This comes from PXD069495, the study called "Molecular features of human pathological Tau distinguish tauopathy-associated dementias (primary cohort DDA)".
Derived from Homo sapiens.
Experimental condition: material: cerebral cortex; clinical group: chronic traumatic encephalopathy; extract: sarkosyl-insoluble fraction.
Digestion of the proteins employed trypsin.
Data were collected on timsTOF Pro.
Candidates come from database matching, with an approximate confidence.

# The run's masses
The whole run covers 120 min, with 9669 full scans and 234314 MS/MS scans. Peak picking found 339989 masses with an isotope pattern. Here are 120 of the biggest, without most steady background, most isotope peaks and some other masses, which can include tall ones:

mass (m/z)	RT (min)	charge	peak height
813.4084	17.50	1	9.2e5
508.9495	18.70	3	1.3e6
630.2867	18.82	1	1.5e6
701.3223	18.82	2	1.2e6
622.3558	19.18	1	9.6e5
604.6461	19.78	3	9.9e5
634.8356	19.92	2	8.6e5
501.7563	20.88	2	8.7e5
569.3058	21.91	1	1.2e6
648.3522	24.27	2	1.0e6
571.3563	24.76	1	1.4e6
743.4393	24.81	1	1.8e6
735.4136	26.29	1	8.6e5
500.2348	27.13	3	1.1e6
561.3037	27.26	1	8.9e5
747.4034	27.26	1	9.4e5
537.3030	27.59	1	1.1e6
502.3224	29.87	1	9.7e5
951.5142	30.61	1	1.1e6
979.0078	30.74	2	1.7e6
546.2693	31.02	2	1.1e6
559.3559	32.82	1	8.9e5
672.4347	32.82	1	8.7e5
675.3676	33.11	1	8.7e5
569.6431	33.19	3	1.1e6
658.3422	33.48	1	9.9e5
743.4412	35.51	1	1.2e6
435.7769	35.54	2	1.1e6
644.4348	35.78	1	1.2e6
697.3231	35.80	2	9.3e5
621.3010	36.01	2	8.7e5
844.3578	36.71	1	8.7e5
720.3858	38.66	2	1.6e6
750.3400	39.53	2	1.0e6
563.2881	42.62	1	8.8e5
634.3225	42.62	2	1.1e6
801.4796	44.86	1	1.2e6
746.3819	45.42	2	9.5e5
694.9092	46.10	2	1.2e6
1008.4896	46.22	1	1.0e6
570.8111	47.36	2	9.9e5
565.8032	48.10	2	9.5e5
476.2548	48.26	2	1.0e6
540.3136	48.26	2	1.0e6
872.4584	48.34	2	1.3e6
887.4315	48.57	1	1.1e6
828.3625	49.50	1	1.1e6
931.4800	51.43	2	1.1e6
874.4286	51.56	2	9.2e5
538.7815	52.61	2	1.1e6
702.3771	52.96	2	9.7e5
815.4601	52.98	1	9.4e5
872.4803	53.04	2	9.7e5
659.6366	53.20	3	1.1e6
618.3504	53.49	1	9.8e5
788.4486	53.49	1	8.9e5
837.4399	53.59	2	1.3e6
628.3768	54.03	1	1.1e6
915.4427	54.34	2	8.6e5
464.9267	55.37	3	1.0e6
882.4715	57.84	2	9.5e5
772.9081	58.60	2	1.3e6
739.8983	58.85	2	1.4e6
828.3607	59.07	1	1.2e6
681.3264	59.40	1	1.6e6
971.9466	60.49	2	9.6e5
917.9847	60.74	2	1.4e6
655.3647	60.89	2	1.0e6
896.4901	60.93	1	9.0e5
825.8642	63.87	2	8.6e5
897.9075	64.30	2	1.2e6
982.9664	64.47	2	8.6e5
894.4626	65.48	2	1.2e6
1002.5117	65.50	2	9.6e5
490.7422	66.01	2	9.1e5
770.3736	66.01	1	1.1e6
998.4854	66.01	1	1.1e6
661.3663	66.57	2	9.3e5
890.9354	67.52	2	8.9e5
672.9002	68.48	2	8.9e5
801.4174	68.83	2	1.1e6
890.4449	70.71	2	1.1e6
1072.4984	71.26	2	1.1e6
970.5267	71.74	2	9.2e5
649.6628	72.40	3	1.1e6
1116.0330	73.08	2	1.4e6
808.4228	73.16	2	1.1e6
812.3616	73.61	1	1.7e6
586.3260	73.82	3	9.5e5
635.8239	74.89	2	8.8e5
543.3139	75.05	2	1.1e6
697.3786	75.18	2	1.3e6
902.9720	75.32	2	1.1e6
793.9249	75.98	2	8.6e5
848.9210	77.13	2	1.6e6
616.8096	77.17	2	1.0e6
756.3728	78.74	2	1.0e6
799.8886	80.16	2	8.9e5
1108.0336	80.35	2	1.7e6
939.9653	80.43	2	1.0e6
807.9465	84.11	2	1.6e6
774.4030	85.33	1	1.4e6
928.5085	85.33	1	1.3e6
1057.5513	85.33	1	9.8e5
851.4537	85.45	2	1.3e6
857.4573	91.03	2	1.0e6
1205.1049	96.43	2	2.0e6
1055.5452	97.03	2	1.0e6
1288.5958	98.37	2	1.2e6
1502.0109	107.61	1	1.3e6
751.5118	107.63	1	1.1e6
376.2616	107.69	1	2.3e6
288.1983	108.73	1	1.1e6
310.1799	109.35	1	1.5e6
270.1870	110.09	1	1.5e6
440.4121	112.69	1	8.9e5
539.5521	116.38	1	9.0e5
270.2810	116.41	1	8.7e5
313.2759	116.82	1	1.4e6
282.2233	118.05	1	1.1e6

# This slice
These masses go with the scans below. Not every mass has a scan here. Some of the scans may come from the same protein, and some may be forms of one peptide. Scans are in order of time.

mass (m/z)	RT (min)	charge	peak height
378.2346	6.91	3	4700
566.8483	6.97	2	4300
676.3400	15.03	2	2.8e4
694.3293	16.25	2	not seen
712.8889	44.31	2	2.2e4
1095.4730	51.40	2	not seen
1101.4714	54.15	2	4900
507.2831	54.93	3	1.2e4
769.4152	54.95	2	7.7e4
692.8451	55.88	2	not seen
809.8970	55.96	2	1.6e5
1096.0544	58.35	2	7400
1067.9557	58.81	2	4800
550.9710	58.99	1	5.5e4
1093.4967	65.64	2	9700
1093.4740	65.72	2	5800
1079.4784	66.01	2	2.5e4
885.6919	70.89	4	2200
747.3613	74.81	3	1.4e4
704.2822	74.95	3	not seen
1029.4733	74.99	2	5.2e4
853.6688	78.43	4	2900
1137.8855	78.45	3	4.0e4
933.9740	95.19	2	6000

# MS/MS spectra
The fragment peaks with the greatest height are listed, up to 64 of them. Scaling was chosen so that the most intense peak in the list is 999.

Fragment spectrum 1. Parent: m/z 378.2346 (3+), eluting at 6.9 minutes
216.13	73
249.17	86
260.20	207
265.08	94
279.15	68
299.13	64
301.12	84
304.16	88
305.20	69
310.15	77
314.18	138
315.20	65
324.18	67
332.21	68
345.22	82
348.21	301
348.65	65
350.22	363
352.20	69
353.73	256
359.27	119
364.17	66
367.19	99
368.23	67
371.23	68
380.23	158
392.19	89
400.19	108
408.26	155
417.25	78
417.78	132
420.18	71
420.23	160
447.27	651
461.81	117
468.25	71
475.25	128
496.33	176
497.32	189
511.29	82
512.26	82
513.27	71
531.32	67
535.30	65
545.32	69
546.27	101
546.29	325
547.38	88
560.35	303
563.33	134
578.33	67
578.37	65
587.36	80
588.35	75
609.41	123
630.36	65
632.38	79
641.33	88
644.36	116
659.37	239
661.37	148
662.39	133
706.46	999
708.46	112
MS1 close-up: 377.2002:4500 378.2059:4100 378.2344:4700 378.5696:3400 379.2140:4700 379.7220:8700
Identified fragments:
  260.20 y2
  359.27 y3
  496.33 y4
  609.41 y5
  305.20 y5^2+
  706.46 y6
  353.73 y6^2+
  417.78 y7^2+
  299.13 b3
  345.22 y6-NH3^2+
  348.21 internal-PLH
  350.22 internal-LHV
  447.27 internal-PLHV
  560.35 internal-PLHVI
Top candidate: NPSKPLHVIK
Probability: 0.99
Also possible: none found

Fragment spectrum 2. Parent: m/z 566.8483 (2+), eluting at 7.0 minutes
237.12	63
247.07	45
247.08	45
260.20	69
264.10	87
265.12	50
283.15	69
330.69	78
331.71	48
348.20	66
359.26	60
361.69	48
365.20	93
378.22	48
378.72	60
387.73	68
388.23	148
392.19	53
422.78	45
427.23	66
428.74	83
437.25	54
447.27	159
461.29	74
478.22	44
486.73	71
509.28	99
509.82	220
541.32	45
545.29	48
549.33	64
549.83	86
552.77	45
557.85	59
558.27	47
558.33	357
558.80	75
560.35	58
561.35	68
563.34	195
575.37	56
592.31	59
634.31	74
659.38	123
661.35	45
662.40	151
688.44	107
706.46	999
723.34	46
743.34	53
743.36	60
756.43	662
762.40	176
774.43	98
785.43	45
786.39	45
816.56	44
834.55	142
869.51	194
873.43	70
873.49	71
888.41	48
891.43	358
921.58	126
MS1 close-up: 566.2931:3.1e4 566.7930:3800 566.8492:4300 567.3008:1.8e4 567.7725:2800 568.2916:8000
Identified fragments:
  260.20 y2
  706.46 y6
  834.55 y7
  921.58 y8
  461.29 y8^2+
  509.82 y9^2+
  427.23 b4
  774.43 b7
  873.49 b8
  437.25 b8^2+
  756.43 b7-H2O
  428.74 b8-NH3^2+
  557.85 parent-H2O^2+
  558.33 parent-NH3^2+
  348.20 internal-PLH
  447.27 internal-PLHV
  560.35 internal-PLHVI
Top candidate: NPSKPLHVIK
Probability: 0.99
Also possible: none found

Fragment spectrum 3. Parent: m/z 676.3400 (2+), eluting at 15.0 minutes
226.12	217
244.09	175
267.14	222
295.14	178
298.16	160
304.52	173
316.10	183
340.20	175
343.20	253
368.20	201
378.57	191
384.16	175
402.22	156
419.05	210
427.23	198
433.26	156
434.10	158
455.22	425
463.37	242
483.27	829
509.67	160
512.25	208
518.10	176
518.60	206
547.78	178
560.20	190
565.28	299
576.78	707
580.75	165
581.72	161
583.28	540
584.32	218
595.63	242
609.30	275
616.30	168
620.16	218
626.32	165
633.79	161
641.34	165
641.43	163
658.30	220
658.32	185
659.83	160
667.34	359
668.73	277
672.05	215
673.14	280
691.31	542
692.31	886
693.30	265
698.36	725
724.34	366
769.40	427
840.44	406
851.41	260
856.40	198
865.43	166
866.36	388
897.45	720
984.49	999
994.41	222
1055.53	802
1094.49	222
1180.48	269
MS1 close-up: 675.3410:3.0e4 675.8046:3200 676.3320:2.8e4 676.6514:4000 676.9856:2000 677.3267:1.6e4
Identified fragments:
  483.27 y5
  584.32 y6
  641.34 y7
  698.36 y8
  769.40 y9
  840.44 y10
  897.45 y11
  984.49 y12
  1055.53 y13
  226.12 b3
  368.20 b5
  455.22 b6
  512.25 b7
  583.28 b8
  565.28 b8-H2O
  851.41 b12-H2O
  427.23 a6
  667.34 parent-H2O^2+
Top candidate: GPAAASGAAGGTPPGGR
Probability: 0.99
Also possible: none found

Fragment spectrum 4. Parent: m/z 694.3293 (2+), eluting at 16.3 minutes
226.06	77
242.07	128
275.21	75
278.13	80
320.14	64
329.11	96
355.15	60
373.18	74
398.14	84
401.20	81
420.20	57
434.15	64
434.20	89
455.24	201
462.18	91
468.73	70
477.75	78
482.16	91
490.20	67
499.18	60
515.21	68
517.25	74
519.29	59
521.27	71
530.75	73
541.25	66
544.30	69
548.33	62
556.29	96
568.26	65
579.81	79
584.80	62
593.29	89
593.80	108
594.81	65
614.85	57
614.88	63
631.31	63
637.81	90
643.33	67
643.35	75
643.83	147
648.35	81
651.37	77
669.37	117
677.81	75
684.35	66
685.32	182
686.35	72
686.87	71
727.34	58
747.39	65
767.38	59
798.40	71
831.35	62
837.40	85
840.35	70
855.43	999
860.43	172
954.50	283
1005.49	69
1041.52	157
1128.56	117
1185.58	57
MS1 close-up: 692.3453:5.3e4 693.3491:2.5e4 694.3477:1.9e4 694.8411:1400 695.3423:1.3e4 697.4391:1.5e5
Identified fragments:
  455.24 y4
  556.29 y5
  669.37 y6
  798.40 y7
  855.43 y8
  954.50 y9
  477.75 y9^2+
  1041.52 y10
  521.27 y10^2+
  1128.56 y11
  1185.58 y12
  593.29 y12^2+
  434.15 b5
  651.37 y6-H2O
  242.07 b3-H2O
  329.11 b4-H2O
  515.21 b6-H2O
  685.32 parent-H2O^2+
  401.20 internal-GEIT
Top candidate: DSGSSVGEITGHNK
Probability: 0.99
Also possible: none found

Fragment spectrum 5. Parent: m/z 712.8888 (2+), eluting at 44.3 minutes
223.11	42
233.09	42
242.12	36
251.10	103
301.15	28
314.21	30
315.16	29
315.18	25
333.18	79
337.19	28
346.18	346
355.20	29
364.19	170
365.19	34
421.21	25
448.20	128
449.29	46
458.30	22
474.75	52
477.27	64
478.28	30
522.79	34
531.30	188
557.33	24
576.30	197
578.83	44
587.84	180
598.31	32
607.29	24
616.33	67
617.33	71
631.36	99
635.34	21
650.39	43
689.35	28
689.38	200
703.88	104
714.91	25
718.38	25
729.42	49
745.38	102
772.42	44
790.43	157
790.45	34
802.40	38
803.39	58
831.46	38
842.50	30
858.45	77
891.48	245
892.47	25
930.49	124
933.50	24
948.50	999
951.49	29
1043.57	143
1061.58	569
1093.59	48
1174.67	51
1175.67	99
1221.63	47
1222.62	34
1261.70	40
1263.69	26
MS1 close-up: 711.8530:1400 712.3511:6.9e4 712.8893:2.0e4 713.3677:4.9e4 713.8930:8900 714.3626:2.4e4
Identified fragments:
  333.18 y3
  448.20 y4
  576.30 y5
  689.38 y6
  790.43 y7
  891.48 y8
  948.50 y9
  474.75 y9^2+
  1061.58 y10
  531.30 y10^2+
  1174.67 y11
  587.84 y11^2+
  1261.70 y12
  631.36 y12^2+
  251.10 b2
  364.19 b3
  477.27 b4
  635.34 b6
  1221.63 b11
  315.16 y3-H2O
  772.42 y7-H2O
  930.49 y9-H2O
  1043.57 y10-H2O
  578.83 y11-H2O^2+
  233.09 b2-H2O
  346.18 b3-H2O
  617.33 b6-H2O
  718.38 b7-H2O
  831.46 b8-H2O
  223.11 a2
  703.88 parent-H2O^2+
  314.21 internal-SIL
Top candidate: YSILGTTLKDEGK
Probability: 0.99
Also possible: none found

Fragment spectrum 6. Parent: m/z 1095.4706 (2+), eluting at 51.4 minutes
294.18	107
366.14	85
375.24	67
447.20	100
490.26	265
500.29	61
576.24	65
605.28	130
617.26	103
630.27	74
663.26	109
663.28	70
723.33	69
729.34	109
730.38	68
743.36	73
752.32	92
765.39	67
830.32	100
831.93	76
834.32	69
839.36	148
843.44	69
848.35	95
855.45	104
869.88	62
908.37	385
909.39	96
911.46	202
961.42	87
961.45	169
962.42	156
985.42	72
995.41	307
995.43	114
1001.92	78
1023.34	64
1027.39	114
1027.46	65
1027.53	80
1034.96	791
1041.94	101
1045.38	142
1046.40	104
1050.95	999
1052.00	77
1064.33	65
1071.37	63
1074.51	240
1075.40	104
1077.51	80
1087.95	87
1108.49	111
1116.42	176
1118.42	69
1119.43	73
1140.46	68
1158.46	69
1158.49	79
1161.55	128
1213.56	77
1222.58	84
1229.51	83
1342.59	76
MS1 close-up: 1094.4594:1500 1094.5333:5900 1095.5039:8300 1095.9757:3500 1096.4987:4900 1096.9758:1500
Identified fragments:
  375.24 y3
  490.26 y4
  605.28 y5
  1116.42 y9
  1229.51 y10
  1342.59 y11
  447.20 b4
  576.24 b5
  663.26 b6
  848.35 b8
  961.42 b9
  1074.51 b10
  1161.55 b11
  663.28 y11-NH3^2+
  830.32 b8-H2O
Top candidate: MTVDESGQLISC[Propionamide]SM[Dioxidation]DDTVR
Probability: 0.85
Also possible: anything else [0.15]

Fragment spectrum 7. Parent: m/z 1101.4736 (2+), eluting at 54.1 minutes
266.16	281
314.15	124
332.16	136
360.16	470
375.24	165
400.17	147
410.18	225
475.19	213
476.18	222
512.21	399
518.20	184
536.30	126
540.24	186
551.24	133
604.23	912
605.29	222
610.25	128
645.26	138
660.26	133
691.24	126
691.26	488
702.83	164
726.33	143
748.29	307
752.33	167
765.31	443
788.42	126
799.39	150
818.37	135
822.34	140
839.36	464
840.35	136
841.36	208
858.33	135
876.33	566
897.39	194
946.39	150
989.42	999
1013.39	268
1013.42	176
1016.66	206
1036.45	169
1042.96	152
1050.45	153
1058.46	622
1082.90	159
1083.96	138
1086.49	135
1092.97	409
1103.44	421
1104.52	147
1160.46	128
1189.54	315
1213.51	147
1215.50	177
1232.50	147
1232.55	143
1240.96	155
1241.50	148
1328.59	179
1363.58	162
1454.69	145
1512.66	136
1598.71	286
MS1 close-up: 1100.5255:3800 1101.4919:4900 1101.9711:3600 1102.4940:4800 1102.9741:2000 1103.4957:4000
Identified fragments:
  375.24 y3
  605.29 y5
  752.33 y6
  839.36 y7
  1013.39 y8
  1213.51 y10
  1454.69 y12
  1598.71 y14
  360.16 b3
  475.19 b4
  604.23 b5
  691.26 b6
  748.29 b7
  876.33 b8
  989.42 b9
  1189.54 b11
  1363.58 b12
  822.34 y7-NH3
  858.33 b8-H2O
  1092.97 parent-NH3^2+
Top candidate: [Formyl]-MTVDESGQLISC[Propionamide]SM[Oxidation]DDTVR
Probability: 0.90
Also possible: none found

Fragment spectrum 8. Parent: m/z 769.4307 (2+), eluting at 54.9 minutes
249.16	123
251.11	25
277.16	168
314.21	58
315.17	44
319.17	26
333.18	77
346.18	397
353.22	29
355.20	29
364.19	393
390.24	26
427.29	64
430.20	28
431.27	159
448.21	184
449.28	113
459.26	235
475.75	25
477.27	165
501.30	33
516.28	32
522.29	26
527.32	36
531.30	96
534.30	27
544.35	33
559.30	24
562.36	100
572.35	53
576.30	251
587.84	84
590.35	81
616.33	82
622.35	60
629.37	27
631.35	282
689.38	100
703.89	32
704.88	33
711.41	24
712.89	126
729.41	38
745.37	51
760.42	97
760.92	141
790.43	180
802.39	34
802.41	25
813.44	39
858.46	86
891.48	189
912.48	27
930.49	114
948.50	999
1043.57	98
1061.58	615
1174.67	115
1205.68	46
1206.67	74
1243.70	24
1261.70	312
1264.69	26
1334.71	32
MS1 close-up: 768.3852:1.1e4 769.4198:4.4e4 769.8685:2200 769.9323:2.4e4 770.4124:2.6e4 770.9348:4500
Relative to scan 5, this peptide measures about 113.08 Da heavier. The peaks in common include that scan's y8, y9, y10, y10^2+, y11, y11^2+, y12 and y12^2+. Shifted by that mass: that scan's b2 to 364.19 (b3 here), b3 to 477.27 (b4 here), b4 to 590.35 (b5 here), b11 to 1334.71 (b12 here).
Identified fragments:
  333.18 y3
  448.21 y4
  576.30 y5
  689.38 y6
  790.43 y7
  891.48 y8
  948.50 y9
  1061.58 y10
  531.30 y10^2+
  1174.67 y11
  587.84 y11^2+
  1261.70 y12
  631.35 y12^2+
  712.89 y13^2+
  277.16 b2
  364.19 b3
  477.27 b4
  590.35 b5
  1205.68 b11
  1334.71 b12
  315.17 y3-H2O
  430.20 y4-H2O
  930.49 y9-H2O
  1043.57 y10-H2O
  522.29 y10-H2O^2+
  1243.70 y12-H2O
  622.35 y12-H2O^2+
  346.18 b3-H2O
  459.26 b4-H2O
  572.35 b5-H2O
  629.37 b6-H2O
  249.16 a2
  449.28 a4
  562.36 a5
  760.42 parent-H2O^2+
  760.92 parent-NH3^2+
  251.11 internal-YS
  314.21 internal-SIL
Top candidate: LYSILGTTLKDEGK
Probability: 0.99
Also possible: none found

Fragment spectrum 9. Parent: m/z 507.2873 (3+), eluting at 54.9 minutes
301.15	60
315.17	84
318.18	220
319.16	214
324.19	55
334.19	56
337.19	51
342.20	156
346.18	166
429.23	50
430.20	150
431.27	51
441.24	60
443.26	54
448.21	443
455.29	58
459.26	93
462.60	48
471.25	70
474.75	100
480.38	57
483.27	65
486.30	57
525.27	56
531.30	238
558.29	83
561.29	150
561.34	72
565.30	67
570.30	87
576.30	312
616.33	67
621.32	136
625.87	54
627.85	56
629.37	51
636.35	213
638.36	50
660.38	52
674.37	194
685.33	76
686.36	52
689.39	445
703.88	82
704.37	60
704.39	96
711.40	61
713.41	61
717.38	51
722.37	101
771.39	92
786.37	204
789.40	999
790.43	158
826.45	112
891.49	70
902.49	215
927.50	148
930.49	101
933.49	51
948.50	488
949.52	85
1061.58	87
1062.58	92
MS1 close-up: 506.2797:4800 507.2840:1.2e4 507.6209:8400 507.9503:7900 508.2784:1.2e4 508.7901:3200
Against scan 8, this peptide measures about 18.01 Da lighter. The peaks in common include scan 8's y4, y5, y6, y7, y8, y9, y10 and y10^2+. Moved by the same mass, divided by the ion's charge: scan 8's b3 to 346.18, b4 to 459.26, y13^2+ to 703.88.
Identified fragments:
  448.21 y4
  576.30 y5
  689.39 y6
  790.43 y7
  891.49 y8
  948.50 y9
  474.75 y9^2+
  1061.58 y10
  531.30 y10^2+
  703.88 y13^2+
  346.18 b3
  459.26 b4
  629.37 b6
  315.17 y3-H2O
  430.20 y4-H2O
  558.29 y5-H2O
  930.49 y9-H2O
  318.18 a3
  1062.58 y10 isotope
Top candidate: LYS[Dehydrated]ILGTTLKDEGK
Probability: 0.85
Also possible: anything else [0.15]

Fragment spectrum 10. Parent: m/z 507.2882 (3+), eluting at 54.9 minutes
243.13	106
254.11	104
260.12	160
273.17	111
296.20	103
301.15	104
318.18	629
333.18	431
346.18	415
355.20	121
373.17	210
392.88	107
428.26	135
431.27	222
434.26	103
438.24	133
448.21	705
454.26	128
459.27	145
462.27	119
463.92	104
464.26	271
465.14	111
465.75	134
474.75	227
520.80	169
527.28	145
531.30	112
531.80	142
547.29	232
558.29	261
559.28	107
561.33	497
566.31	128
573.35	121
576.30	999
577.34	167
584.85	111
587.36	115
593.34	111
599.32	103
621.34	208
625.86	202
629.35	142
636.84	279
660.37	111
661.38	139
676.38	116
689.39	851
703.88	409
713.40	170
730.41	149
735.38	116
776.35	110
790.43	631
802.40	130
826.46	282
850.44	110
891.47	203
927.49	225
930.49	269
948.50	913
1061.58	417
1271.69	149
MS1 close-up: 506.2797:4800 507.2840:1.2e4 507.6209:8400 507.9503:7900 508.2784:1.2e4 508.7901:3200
The same precursor as scan 9 and at about the same time. The peaks in common include that scan's y6, y7, y8, y9, y9^2+, y10, y10^2+ and y13^2+.
Identified fragments:
  333.18 y3
  448.21 y4
  576.30 y5
  689.39 y6
  790.43 y7
  891.47 y8
  948.50 y9
  474.75 y9^2+
  1061.58 y10
  531.30 y10^2+
  703.88 y13^2+
  346.18 b3
  459.27 b4
  629.35 b6
  730.41 b7
  558.29 y5-H2O
  559.28 y5-NH3
  930.49 y9-H2O
  465.75 y9-H2O^2+
  318.18 a3
  431.27 a4
  296.20 internal-S[Dehydrated]IL
  373.17 internal-KDE
  531.80 y10^2+ isotope
Top candidate: LYS[Dehydrated]ILGTTLKDEGK
Probability: 0.85
Also possible: anything else [0.15]

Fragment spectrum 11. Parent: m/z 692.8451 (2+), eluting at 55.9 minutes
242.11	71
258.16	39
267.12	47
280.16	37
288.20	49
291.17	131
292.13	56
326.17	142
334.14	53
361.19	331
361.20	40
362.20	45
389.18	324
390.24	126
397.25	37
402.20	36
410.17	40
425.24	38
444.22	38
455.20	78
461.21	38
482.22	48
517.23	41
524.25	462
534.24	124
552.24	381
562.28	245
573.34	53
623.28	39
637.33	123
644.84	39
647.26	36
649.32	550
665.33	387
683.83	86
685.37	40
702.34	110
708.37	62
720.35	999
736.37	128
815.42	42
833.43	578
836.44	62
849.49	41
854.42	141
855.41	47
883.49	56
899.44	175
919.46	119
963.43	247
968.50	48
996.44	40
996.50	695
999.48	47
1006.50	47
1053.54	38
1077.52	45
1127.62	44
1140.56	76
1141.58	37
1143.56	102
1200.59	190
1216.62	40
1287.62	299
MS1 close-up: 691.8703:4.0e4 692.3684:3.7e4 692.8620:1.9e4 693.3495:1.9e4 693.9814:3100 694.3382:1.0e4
Identified fragments:
  291.17 y3
  390.24 y4
  562.28 y6
  649.32 y7
  720.35 y8
  833.43 y9
  996.50 y10
  1143.56 y11
  1200.59 y12
  1287.62 y13
  242.11 b3
  389.18 b4
  552.24 b5
  665.33 b6
  736.37 b7
  702.34 y8-H2O
  815.42 y9-H2O
  534.24 b5-H2O
  361.19 a4
  524.25 a5
  637.33 a6
  708.37 a7
  683.83 parent-H2O^2+
  455.20 internal-SGFY
Top candidate: PSGFYIASGDVSGK
Probability: 0.99
Also possible: none found

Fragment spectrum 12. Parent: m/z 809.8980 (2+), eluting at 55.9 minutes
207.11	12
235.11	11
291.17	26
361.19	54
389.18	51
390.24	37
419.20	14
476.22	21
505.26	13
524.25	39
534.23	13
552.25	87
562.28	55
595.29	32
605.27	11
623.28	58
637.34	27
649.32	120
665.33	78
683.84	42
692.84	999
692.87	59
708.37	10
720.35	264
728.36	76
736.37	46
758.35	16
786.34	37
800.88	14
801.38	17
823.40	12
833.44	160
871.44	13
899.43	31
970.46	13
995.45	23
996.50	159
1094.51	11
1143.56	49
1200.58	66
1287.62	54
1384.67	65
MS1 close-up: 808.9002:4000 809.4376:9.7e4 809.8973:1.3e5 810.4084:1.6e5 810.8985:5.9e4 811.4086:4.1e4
Against scan 11, the neutral mass is about 234.11 Da heavier. Shared peaks include that scan's y6, y7, y8, y9, y10, y11, y12 and y13. Moved by the same mass: scan 11's b3 to 476.22 (b5 here), b4 to 623.28 (b6 here), b5 to 786.34 (b7 here), b6 to 899.43 (b8 here), b7 to 970.46 (b9 here).
Identified fragments:
  291.17 y3
  390.24 y4
  505.26 y5
  562.28 y6
  649.32 y7
  720.35 y8
  833.44 y9
  996.50 y10
  1143.56 y11
  1200.58 y12
  1287.62 y13
  1384.67 y14
  692.84 y14^2+
  728.36 y15^2+
  235.11 b2
  419.20 b4
  476.22 b5
  623.28 b6
  786.34 b7
  899.43 b8
  970.46 b9
  683.84 y14-H2O^2+
  605.27 b6-H2O
  207.11 a2
  595.29 a6
  758.35 a7
  871.44 a8
  800.88 parent-H2O^2+
  801.38 parent-NH3^2+
  389.18 internal-PSGF
  552.25 internal-PSGFY
  665.33 internal-PSGFYI
Top candidate: YAPSGFYIASGDVSGK
Probability: 0.99
Also possible: none found

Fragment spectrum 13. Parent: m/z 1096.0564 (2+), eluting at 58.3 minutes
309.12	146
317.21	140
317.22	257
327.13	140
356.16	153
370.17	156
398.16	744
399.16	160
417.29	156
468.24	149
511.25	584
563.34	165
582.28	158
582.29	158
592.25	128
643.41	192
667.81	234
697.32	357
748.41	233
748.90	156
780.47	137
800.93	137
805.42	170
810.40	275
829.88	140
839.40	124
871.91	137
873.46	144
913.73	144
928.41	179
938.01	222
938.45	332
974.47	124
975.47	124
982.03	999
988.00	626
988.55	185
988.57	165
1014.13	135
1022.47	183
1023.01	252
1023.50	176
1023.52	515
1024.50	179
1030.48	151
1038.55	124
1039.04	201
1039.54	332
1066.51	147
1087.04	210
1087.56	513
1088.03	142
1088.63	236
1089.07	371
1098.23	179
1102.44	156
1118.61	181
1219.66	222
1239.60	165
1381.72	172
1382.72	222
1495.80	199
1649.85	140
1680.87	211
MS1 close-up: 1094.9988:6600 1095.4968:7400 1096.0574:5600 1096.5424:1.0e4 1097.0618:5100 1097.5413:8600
Identified fragments:
  317.22 y3
  643.41 y6
  780.47 y7
  988.57 y9
  1381.72 y12
  805.42 y14^2+
  1680.87 y15
  1038.55 y19^2+
  327.13 b3
  398.16 b4
  511.25 b5
  582.28 b6
  697.32 b7
  810.40 b8
  1023.01 b19^2+
  309.12 b3-H2O
  829.88 b15-H2O^2+
  370.17 a4
  1087.04 parent-H2O^2+
  1087.56 parent-NH3^2+
  468.24 internal-PALAD
  1023.52 b19^2+ isotope
  1382.72 y12 isotope
Top candidate: DNPALADIYTEHAHQVVVAK
Probability: 0.99
Also possible: none found

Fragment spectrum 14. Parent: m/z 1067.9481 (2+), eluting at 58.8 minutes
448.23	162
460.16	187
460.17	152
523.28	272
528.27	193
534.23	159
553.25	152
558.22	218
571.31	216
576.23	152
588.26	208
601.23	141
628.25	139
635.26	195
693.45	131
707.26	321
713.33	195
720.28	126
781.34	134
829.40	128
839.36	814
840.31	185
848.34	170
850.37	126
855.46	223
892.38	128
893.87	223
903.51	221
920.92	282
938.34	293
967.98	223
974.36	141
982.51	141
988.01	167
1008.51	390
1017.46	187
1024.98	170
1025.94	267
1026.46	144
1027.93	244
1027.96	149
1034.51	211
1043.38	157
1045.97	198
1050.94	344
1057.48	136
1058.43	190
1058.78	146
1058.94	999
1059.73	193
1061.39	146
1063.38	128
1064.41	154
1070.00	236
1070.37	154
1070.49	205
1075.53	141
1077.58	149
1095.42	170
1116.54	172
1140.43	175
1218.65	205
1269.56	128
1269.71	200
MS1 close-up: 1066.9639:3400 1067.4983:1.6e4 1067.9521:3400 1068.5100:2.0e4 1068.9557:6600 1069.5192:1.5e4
Identified fragments:
  974.36 y8
  1061.39 y9
  576.23 b5
  720.28 b7
  848.34 b8
  588.26 y5-NH3
  1043.38 y9-H2O
  1269.56 y11-H2O
  893.87 y16-NH3^2+
  558.22 b5-H2O
  1057.48 b10-NH3
  1058.94 parent-H2O^2+
Top candidate: MTVDESGQLISC[Trioxidation]SMDDTVR
Probability: 0.35
Also possible: anything else [0.65]

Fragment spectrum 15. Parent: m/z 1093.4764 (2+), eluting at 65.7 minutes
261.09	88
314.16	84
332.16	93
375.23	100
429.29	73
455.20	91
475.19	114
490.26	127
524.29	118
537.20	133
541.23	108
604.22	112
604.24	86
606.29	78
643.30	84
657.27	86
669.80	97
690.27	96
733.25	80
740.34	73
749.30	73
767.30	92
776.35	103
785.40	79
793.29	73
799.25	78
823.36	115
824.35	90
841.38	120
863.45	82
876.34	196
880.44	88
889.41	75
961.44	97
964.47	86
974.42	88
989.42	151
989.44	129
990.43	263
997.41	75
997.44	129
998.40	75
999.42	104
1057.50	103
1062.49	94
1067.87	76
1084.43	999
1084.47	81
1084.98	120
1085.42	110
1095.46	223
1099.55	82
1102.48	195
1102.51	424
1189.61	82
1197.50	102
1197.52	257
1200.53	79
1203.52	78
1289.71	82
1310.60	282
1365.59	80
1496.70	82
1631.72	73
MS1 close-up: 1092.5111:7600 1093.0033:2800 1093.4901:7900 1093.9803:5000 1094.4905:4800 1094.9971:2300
Against scan 7, the neutral mass is about 15.99 Da lighter. The peaks in common include scan 7's b4, b5, b8, b9 and y3. Moved by the same mass: that scan's y7 to 823.36, y10 to 1197.52.
Identified fragments:
  375.23 y3
  490.26 y4
  823.36 y7
  1084.43 y9
  1197.52 y10
  1310.60 y11
  261.09 b2
  475.19 b4
  604.22 b5
  876.34 b8
  989.42 b9
  1102.51 b10
  1084.47 parent-H2O^2+
  1084.98 parent-H2O^2+ isotope
Top candidate: [Formyl]-MTVDESGQLISC[Propionamide]SMDDTVR
Probability: 0.90
Also possible: none found

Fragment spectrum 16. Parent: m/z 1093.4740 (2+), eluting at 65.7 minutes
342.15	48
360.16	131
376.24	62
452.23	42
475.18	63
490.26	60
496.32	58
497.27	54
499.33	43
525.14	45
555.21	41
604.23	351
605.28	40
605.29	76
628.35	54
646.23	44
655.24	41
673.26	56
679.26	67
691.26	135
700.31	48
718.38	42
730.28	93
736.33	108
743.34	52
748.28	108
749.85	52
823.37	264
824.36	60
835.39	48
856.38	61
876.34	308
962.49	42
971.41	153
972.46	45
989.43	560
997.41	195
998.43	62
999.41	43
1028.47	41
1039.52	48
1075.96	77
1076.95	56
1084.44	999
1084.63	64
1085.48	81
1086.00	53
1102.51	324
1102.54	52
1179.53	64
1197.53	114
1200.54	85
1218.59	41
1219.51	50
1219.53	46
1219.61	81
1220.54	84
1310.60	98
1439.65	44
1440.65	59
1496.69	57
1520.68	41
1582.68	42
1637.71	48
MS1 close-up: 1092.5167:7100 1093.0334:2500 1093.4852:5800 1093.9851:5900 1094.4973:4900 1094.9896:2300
Same precursor as scan 15 and at about the same time. The peaks in common include that scan's b8, b9, b10, y4, y7, y9, y10 and y11.
Identified fragments:
  490.26 y4
  605.28 y5
  736.33 y6
  823.37 y7
  997.41 y8
  1084.44 y9
  1197.53 y10
  1310.60 y11
  856.38 y15^2+
  360.16 b3
  475.18 b4
  604.23 b5
  691.26 b6
  748.28 b7
  876.34 b8
  989.43 b9
  1102.51 b10
  1179.53 y10-H2O
  342.15 b3-H2O
  730.28 b7-H2O
  971.41 b9-H2O
  1085.48 b10-NH3
Top candidate: [Formyl]-MTVDESGQLISC[Propionamide]SMDDTVR
Probability: 0.90
Also possible: none found

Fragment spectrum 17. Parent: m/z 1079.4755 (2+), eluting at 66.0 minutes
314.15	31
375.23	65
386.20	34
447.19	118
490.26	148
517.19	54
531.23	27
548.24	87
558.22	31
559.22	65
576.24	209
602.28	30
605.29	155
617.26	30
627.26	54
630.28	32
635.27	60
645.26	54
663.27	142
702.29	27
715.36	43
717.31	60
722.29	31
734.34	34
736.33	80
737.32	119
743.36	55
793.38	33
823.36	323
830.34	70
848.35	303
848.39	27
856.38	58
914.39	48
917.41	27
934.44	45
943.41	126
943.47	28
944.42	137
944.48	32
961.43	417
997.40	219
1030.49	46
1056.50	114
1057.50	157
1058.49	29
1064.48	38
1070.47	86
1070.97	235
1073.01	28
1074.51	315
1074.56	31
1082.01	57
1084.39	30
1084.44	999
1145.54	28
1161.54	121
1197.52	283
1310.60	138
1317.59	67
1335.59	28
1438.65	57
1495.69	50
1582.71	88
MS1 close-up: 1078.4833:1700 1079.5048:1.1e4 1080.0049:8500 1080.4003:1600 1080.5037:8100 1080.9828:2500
Against scan 16, this peptide measures about 28.00 Da lighter. The peaks in common include scan 16's y5, y6, y7, y8, y9, y10, y11 and y15^2+. Shifted by that mass: scan 16's b4 to 447.19, b5 to 576.24, b6 to 663.27, b8 to 848.35, b9 to 961.43.
Identified fragments:
  375.23 y3
  490.26 y4
  605.29 y5
  736.33 y6
  823.36 y7
  997.40 y8
  1084.44 y9
  1197.52 y10
  1310.60 y11
  1438.65 y12
  1495.69 y13
  1582.71 y14
  856.38 y15^2+
  447.19 b4
  576.24 b5
  663.27 b6
  848.35 b8
  961.43 b9
  1074.51 b10
  1161.54 b11
  1335.59 b12
  314.15 b3-H2O
  558.22 b5-H2O
  645.26 b6-H2O
  830.34 b8-H2O
  943.41 b9-H2O
  1056.50 b10-H2O
  1317.59 b12-H2O
  635.27 a6
  1070.47 parent-H2O^2+
  1070.97 parent-NH3^2+
  386.20 internal-SGQL
  944.42 b9-H2O isotope
Top candidate: MTVDESGQLISC[Propionamide]SMDDTVR
Probability: 0.99
Also possible: none found

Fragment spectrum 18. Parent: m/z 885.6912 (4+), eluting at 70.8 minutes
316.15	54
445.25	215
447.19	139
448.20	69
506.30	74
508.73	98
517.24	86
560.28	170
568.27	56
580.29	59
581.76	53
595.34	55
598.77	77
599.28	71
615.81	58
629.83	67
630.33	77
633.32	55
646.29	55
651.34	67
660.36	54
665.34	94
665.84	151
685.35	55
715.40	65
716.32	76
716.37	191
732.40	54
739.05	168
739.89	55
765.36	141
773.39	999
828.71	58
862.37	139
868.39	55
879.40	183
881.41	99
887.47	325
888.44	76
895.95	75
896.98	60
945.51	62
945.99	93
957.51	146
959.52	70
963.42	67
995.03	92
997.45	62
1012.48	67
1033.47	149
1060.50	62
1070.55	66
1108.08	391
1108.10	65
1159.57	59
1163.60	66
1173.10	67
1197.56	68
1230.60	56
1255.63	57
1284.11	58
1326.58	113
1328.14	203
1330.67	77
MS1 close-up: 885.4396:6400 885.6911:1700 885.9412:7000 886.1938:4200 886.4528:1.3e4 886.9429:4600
Identified fragments:
  445.25 y4
  560.28 y5
  716.37 y7
  773.39 y8
  957.51 y10
  665.34 y14^2+
  895.95 y19^2+
  945.51 y20^2+
  995.03 y21^2+
  1108.08 y23^2+
  739.05 y23^3+
  765.36 b6
  879.40 b7
  1033.47 b9
  517.24 b9^2+
  598.77 b10^2+
  828.71 b23^3+
  1255.63 y13-NH3
  685.35 y15-NH3^2+
  887.47 y19-NH3^2+
  1163.60 y24-H2O^2+
  633.32 b5-NH3
  862.37 b7-NH3
  508.73 b9-NH3^2+
  595.34 internal-PEVVAV
  665.84 y14^2+ isotope
Top candidate: KC[Propionamide]FSIDNPGYEPEVVAVHPGGDTVAIGGVDGNVR
Probability: 0.90
Also possible: none found

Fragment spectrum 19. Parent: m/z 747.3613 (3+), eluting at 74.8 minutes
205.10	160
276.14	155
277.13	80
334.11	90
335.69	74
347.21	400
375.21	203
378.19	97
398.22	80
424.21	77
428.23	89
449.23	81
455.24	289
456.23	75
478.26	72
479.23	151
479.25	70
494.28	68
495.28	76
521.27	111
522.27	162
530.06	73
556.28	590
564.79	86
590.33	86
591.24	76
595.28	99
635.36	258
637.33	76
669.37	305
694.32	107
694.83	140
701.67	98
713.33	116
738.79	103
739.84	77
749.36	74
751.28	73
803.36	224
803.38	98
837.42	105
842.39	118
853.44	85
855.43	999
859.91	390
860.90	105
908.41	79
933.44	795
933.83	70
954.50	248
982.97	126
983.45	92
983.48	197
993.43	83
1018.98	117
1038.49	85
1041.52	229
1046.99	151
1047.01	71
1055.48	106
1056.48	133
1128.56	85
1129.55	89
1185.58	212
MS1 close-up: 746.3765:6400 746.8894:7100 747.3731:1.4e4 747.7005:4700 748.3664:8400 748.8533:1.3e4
Against scan 4, the neutral mass is about 852.42 Da heavier. Shared peaks include that scan's y5, y6, y8, y9, y10, y10^2+, y11 and y12.
Identified fragments:
  398.22 y3
  455.24 y4
  556.28 y5
  669.37 y6
  855.43 y8
  428.23 y8^2+
  954.50 y9
  1041.52 y10
  521.27 y10^2+
  1128.56 y11
  564.79 y11^2+
  1185.58 y12
  694.32 y14^2+
  803.36 y15^2+
  859.91 y16^2+
  933.44 y17^2+
  982.97 y18^2+
  1047.01 y20^2+
  205.10 b2
  276.14 b3
  375.21 b4
  522.27 b5
  635.36 b6
  1055.48 b9
  837.42 y8-H2O
  1038.49 b20-H2O^2+
  347.21 a4
  494.28 a5
  479.23 internal-FLW[Dioxidation]
  983.48 y18^2+ isotope
  1056.48 b9 isotope
Top candidate: FGAVFLW[Dioxidation]DSGSSVGEITGHNK
Probability: 0.90
Also possible: none found

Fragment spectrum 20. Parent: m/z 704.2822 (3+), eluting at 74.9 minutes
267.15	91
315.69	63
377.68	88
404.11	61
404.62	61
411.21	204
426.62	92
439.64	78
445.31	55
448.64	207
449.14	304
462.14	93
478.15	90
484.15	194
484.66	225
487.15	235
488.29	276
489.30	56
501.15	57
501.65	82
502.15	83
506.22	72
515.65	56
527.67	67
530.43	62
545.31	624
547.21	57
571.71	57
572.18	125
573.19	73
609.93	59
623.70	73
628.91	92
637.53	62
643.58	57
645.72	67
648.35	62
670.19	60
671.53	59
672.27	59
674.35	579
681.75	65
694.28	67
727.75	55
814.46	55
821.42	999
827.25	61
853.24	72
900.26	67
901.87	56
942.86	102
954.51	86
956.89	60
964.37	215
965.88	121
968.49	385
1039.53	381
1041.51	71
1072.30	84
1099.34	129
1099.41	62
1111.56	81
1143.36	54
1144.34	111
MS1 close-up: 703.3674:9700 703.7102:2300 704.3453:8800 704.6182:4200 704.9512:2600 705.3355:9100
Identified fragments:
  488.29 y4
  545.31 y5
  674.35 y6
  821.42 y7
  411.21 y7^2+
  968.49 y8
  1039.53 y9
  827.25 b8
  1072.30 b10
  1143.36 b11
Top candidate: LATGSDDNC[Propionamide]AAFFEGPPFK plus an iron(III) ion in place of three protons (+52.911 Da), site not determined
Probability: 0.40
Also possible: anything else [0.60]

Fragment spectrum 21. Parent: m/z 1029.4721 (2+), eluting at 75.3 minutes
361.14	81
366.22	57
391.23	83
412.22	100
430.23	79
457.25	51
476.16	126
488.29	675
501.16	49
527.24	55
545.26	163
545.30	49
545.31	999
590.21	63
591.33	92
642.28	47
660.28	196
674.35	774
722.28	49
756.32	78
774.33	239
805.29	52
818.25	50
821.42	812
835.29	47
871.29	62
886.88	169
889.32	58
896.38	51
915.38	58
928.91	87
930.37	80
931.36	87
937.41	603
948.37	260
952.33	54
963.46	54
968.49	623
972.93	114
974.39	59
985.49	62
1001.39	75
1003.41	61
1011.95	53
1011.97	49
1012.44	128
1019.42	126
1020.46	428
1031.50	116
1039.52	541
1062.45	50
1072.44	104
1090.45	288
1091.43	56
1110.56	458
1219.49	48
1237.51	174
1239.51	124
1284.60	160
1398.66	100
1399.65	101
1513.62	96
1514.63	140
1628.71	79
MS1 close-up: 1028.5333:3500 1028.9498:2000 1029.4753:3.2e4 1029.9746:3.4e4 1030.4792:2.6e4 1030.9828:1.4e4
Identified fragments:
  391.23 y3
  488.29 y4
  545.31 y5
  674.35 y6
  821.42 y7
  968.49 y8
  1039.52 y9
  1110.56 y10
  1284.60 y11
  1398.66 y12
  1628.71 y14
  886.88 y16^2+
  937.41 y17^2+
  972.93 y18^2+
  430.23 b5
  545.26 b6
  660.28 b7
  774.33 b8
  948.37 b9
  1019.42 b10
  1090.45 b11
  1237.51 b12
  1513.62 b14
  412.22 b5-H2O
  527.24 b6-H2O
  642.28 b7-H2O
  756.32 b8-H2O
  930.37 b9-H2O
  1072.44 b11-H2O
  1062.45 a11
  1020.46 parent-H2O^2+
  361.14 internal-TGSD
  1514.63 b14 isotope
Top candidate: LATGSDDNC[Propionamide]AAFFEGPPFK
Probability: 0.99
Also possible: none found

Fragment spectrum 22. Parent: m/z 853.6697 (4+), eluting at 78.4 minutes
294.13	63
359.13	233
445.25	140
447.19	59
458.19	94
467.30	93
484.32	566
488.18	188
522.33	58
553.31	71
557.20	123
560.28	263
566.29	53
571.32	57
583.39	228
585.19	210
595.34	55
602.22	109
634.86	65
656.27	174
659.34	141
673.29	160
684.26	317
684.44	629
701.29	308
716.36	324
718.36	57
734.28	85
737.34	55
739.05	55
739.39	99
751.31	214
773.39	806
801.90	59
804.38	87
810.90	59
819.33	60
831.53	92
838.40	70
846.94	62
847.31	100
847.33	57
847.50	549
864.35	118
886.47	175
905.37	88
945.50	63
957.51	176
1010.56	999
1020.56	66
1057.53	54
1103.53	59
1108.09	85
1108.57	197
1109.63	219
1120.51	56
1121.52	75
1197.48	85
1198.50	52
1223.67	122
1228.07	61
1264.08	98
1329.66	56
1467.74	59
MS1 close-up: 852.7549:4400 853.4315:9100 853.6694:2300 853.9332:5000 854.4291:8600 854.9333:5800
Relative to scan 18, this peptide measures about 128.09 Da lighter. Recurring here: that scan's y4, y5, y7, y8, y10, y20^2+, y23^2+ and y23^3+. Shifted by that mass: scan 18's b7 to 751.31 (b6 here), b9 to 905.37 (b8 here).
Identified fragments:
  445.25 y4
  560.28 y5
  659.34 y6
  716.36 y7
  773.39 y8
  886.47 y9
  957.51 y10
  1329.66 y14
  810.90 y17^2+
  945.50 y20^2+
  1108.09 y23^2+
  739.05 y23^3+
  751.31 b6
  905.37 b8
  1197.48 b10
  1228.07 b23^2+
  801.90 y17-H2O^2+
  734.28 b6-NH3
  294.13 a2
  447.19 internal-PGYE
  595.34 internal-PEVVAV
  739.39 y23^3+ isotope
Top candidate: C[Propionamide]FSIDNPGYEPEVVAVHPGGDTVAIGGVDGNVR
Probability: 0.90
Also possible: none found

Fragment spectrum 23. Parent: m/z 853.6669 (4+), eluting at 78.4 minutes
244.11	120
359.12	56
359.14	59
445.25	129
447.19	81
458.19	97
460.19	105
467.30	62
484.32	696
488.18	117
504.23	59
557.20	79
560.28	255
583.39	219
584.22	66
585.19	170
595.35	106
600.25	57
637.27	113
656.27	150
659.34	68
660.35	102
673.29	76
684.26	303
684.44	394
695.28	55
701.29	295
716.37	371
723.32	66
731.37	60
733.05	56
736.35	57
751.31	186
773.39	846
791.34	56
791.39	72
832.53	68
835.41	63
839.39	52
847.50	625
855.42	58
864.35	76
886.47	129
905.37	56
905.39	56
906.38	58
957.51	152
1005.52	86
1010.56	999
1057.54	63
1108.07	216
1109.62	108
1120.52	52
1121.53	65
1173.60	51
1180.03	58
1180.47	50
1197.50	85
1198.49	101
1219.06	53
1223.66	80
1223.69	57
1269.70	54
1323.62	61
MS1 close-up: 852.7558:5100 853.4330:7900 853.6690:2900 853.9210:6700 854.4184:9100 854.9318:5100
The same precursor as scan 22 and at about the same time. Recurring here: that scan's y4, y5, y6, y7, y8, y9, y10 and y23^2+.
Identified fragments:
  445.25 y4
  560.28 y5
  659.34 y6
  716.37 y7
  773.39 y8
  886.47 y9
  957.51 y10
  1108.07 y23^2+
  855.42 y26^3+
  637.27 b5
  751.31 b6
  905.39 b8
  1197.50 b10
  504.23 b4-H2O
  1180.47 b10-NH3
  1219.06 b23-H2O^2+
  723.32 a6
  906.38 b8 isotope
  1198.49 b10 isotope
Top candidate: C[Propionamide]FSIDNPGYEPEVVAVHPGGDTVAIGGVDGNVR
Probability: 0.90
Also possible: none found

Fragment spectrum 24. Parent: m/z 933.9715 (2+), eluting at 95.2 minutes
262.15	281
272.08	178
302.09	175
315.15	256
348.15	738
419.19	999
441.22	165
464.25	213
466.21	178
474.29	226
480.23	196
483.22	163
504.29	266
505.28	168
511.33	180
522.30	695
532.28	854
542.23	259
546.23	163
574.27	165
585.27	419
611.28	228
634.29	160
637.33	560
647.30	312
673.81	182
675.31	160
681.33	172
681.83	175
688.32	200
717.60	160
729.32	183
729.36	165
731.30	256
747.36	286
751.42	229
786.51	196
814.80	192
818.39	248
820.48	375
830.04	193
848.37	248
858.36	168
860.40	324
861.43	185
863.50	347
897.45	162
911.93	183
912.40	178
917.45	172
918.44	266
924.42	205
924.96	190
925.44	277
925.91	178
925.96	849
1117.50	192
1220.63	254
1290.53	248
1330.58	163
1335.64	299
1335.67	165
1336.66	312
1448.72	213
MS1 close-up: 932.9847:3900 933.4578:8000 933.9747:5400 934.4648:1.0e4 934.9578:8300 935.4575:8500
Identified fragments:
  262.15 y2
  522.30 y4
  637.33 y5
  863.50 y7
  1220.63 y10
  1335.64 y11
  1448.72 y12
  348.15 b3
  419.19 b4
  532.28 b5
  647.30 b6
  1117.50 b10
  504.29 y4-H2O
  505.28 y4-NH3
  858.36 b8-NH3
  924.96 parent-H2O^2+
  925.44 parent-NH3^2+
Top candidate: SPYAIDNNELLDFLSR
Probability: 0.99
Also possible: none found

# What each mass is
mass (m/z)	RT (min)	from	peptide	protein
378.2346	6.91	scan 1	NPSKPLHVIK	WDR1
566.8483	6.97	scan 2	NPSKPLHVIK	WDR1
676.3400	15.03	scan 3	GPAAASGAAGGTPPGGR	MCTP1
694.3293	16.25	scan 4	DSGSSVGEITGHNK	WDR1
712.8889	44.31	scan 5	YSILGTTLKDEGK	WDR1
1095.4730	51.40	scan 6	MTVDESGQLISC[Propionamide]SM[Dioxidation]DDTVR	WDR1
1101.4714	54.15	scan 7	[Formyl]-MTVDESGQLISC[Propionamide]SM[Oxidation]DDTVR	WDR1
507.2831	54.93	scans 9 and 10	LYS[Dehydrated]ILGTTLKDEGK	WDR1
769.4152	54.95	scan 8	LYSILGTTLKDEGK	WDR1
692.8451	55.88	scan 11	PSGFYIASGDVSGK	WDR1
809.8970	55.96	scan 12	YAPSGFYIASGDVSGK	WDR1
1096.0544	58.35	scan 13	DNPALADIYTEHAHQVVVAK	WDR1
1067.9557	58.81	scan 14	MTVDESGQLISC[Trioxidation]SMDDTVR (only a guess)	WDR1, if the peptide is right
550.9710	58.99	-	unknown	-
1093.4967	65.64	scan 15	[Formyl]-MTVDESGQLISC[Propionamide]SMDDTVR	WDR1
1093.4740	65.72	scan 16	[Formyl]-MTVDESGQLISC[Propionamide]SMDDTVR	WDR1
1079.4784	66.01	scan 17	MTVDESGQLISC[Propionamide]SMDDTVR	WDR1
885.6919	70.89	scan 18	KC[Propionamide]FSIDNPGYEPEVVAVHPGGDTVAIGGVDGNVR	WDR1
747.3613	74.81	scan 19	FGAVFLW[Dioxidation]DSGSSVGEITGHNK	WDR1
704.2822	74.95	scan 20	LATGSDDNC[Propionamide]AAFFEGPPFK with an iron(III) ion in place of three protons (+52.911 Da); the site is not settled (only a guess)	WDR1, if the peptide is right
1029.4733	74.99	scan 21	LATGSDDNC[Propionamide]AAFFEGPPFK	WDR1
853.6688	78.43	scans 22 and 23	C[Propionamide]FSIDNPGYEPEVVAVHPGGDTVAIGGVDGNVR	WDR1
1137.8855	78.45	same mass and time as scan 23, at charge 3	C[Propionamide]FSIDNPGYEPEVVAVHPGGDTVAIGGVDGNVR	WDR1
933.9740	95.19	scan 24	SPYAIDNNELLDFLSR	MCTP1

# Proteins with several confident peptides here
- Scans 1, 2, 4, 5, 6, 7, 8, 9, 10, 11, 12, 13, 15, 16, 17, 18, 19, 21, 22 and 23: 12 peptides of WD repeat-containing protein 1 (WDR1, O75083). These scans cover residues 46-81, 127-147, 162-180, 308-317, 371-389 and 437-484 of its 606 residues. Scans 14 and 20 may belong here too.
- Scans 3 and 24: 2 peptides of Multiple C2 and transmembrane domain-containing protein 1 (MCTP1, Q6DN14). These scans cover residues 135-151 and 954-969 of its 999 residues.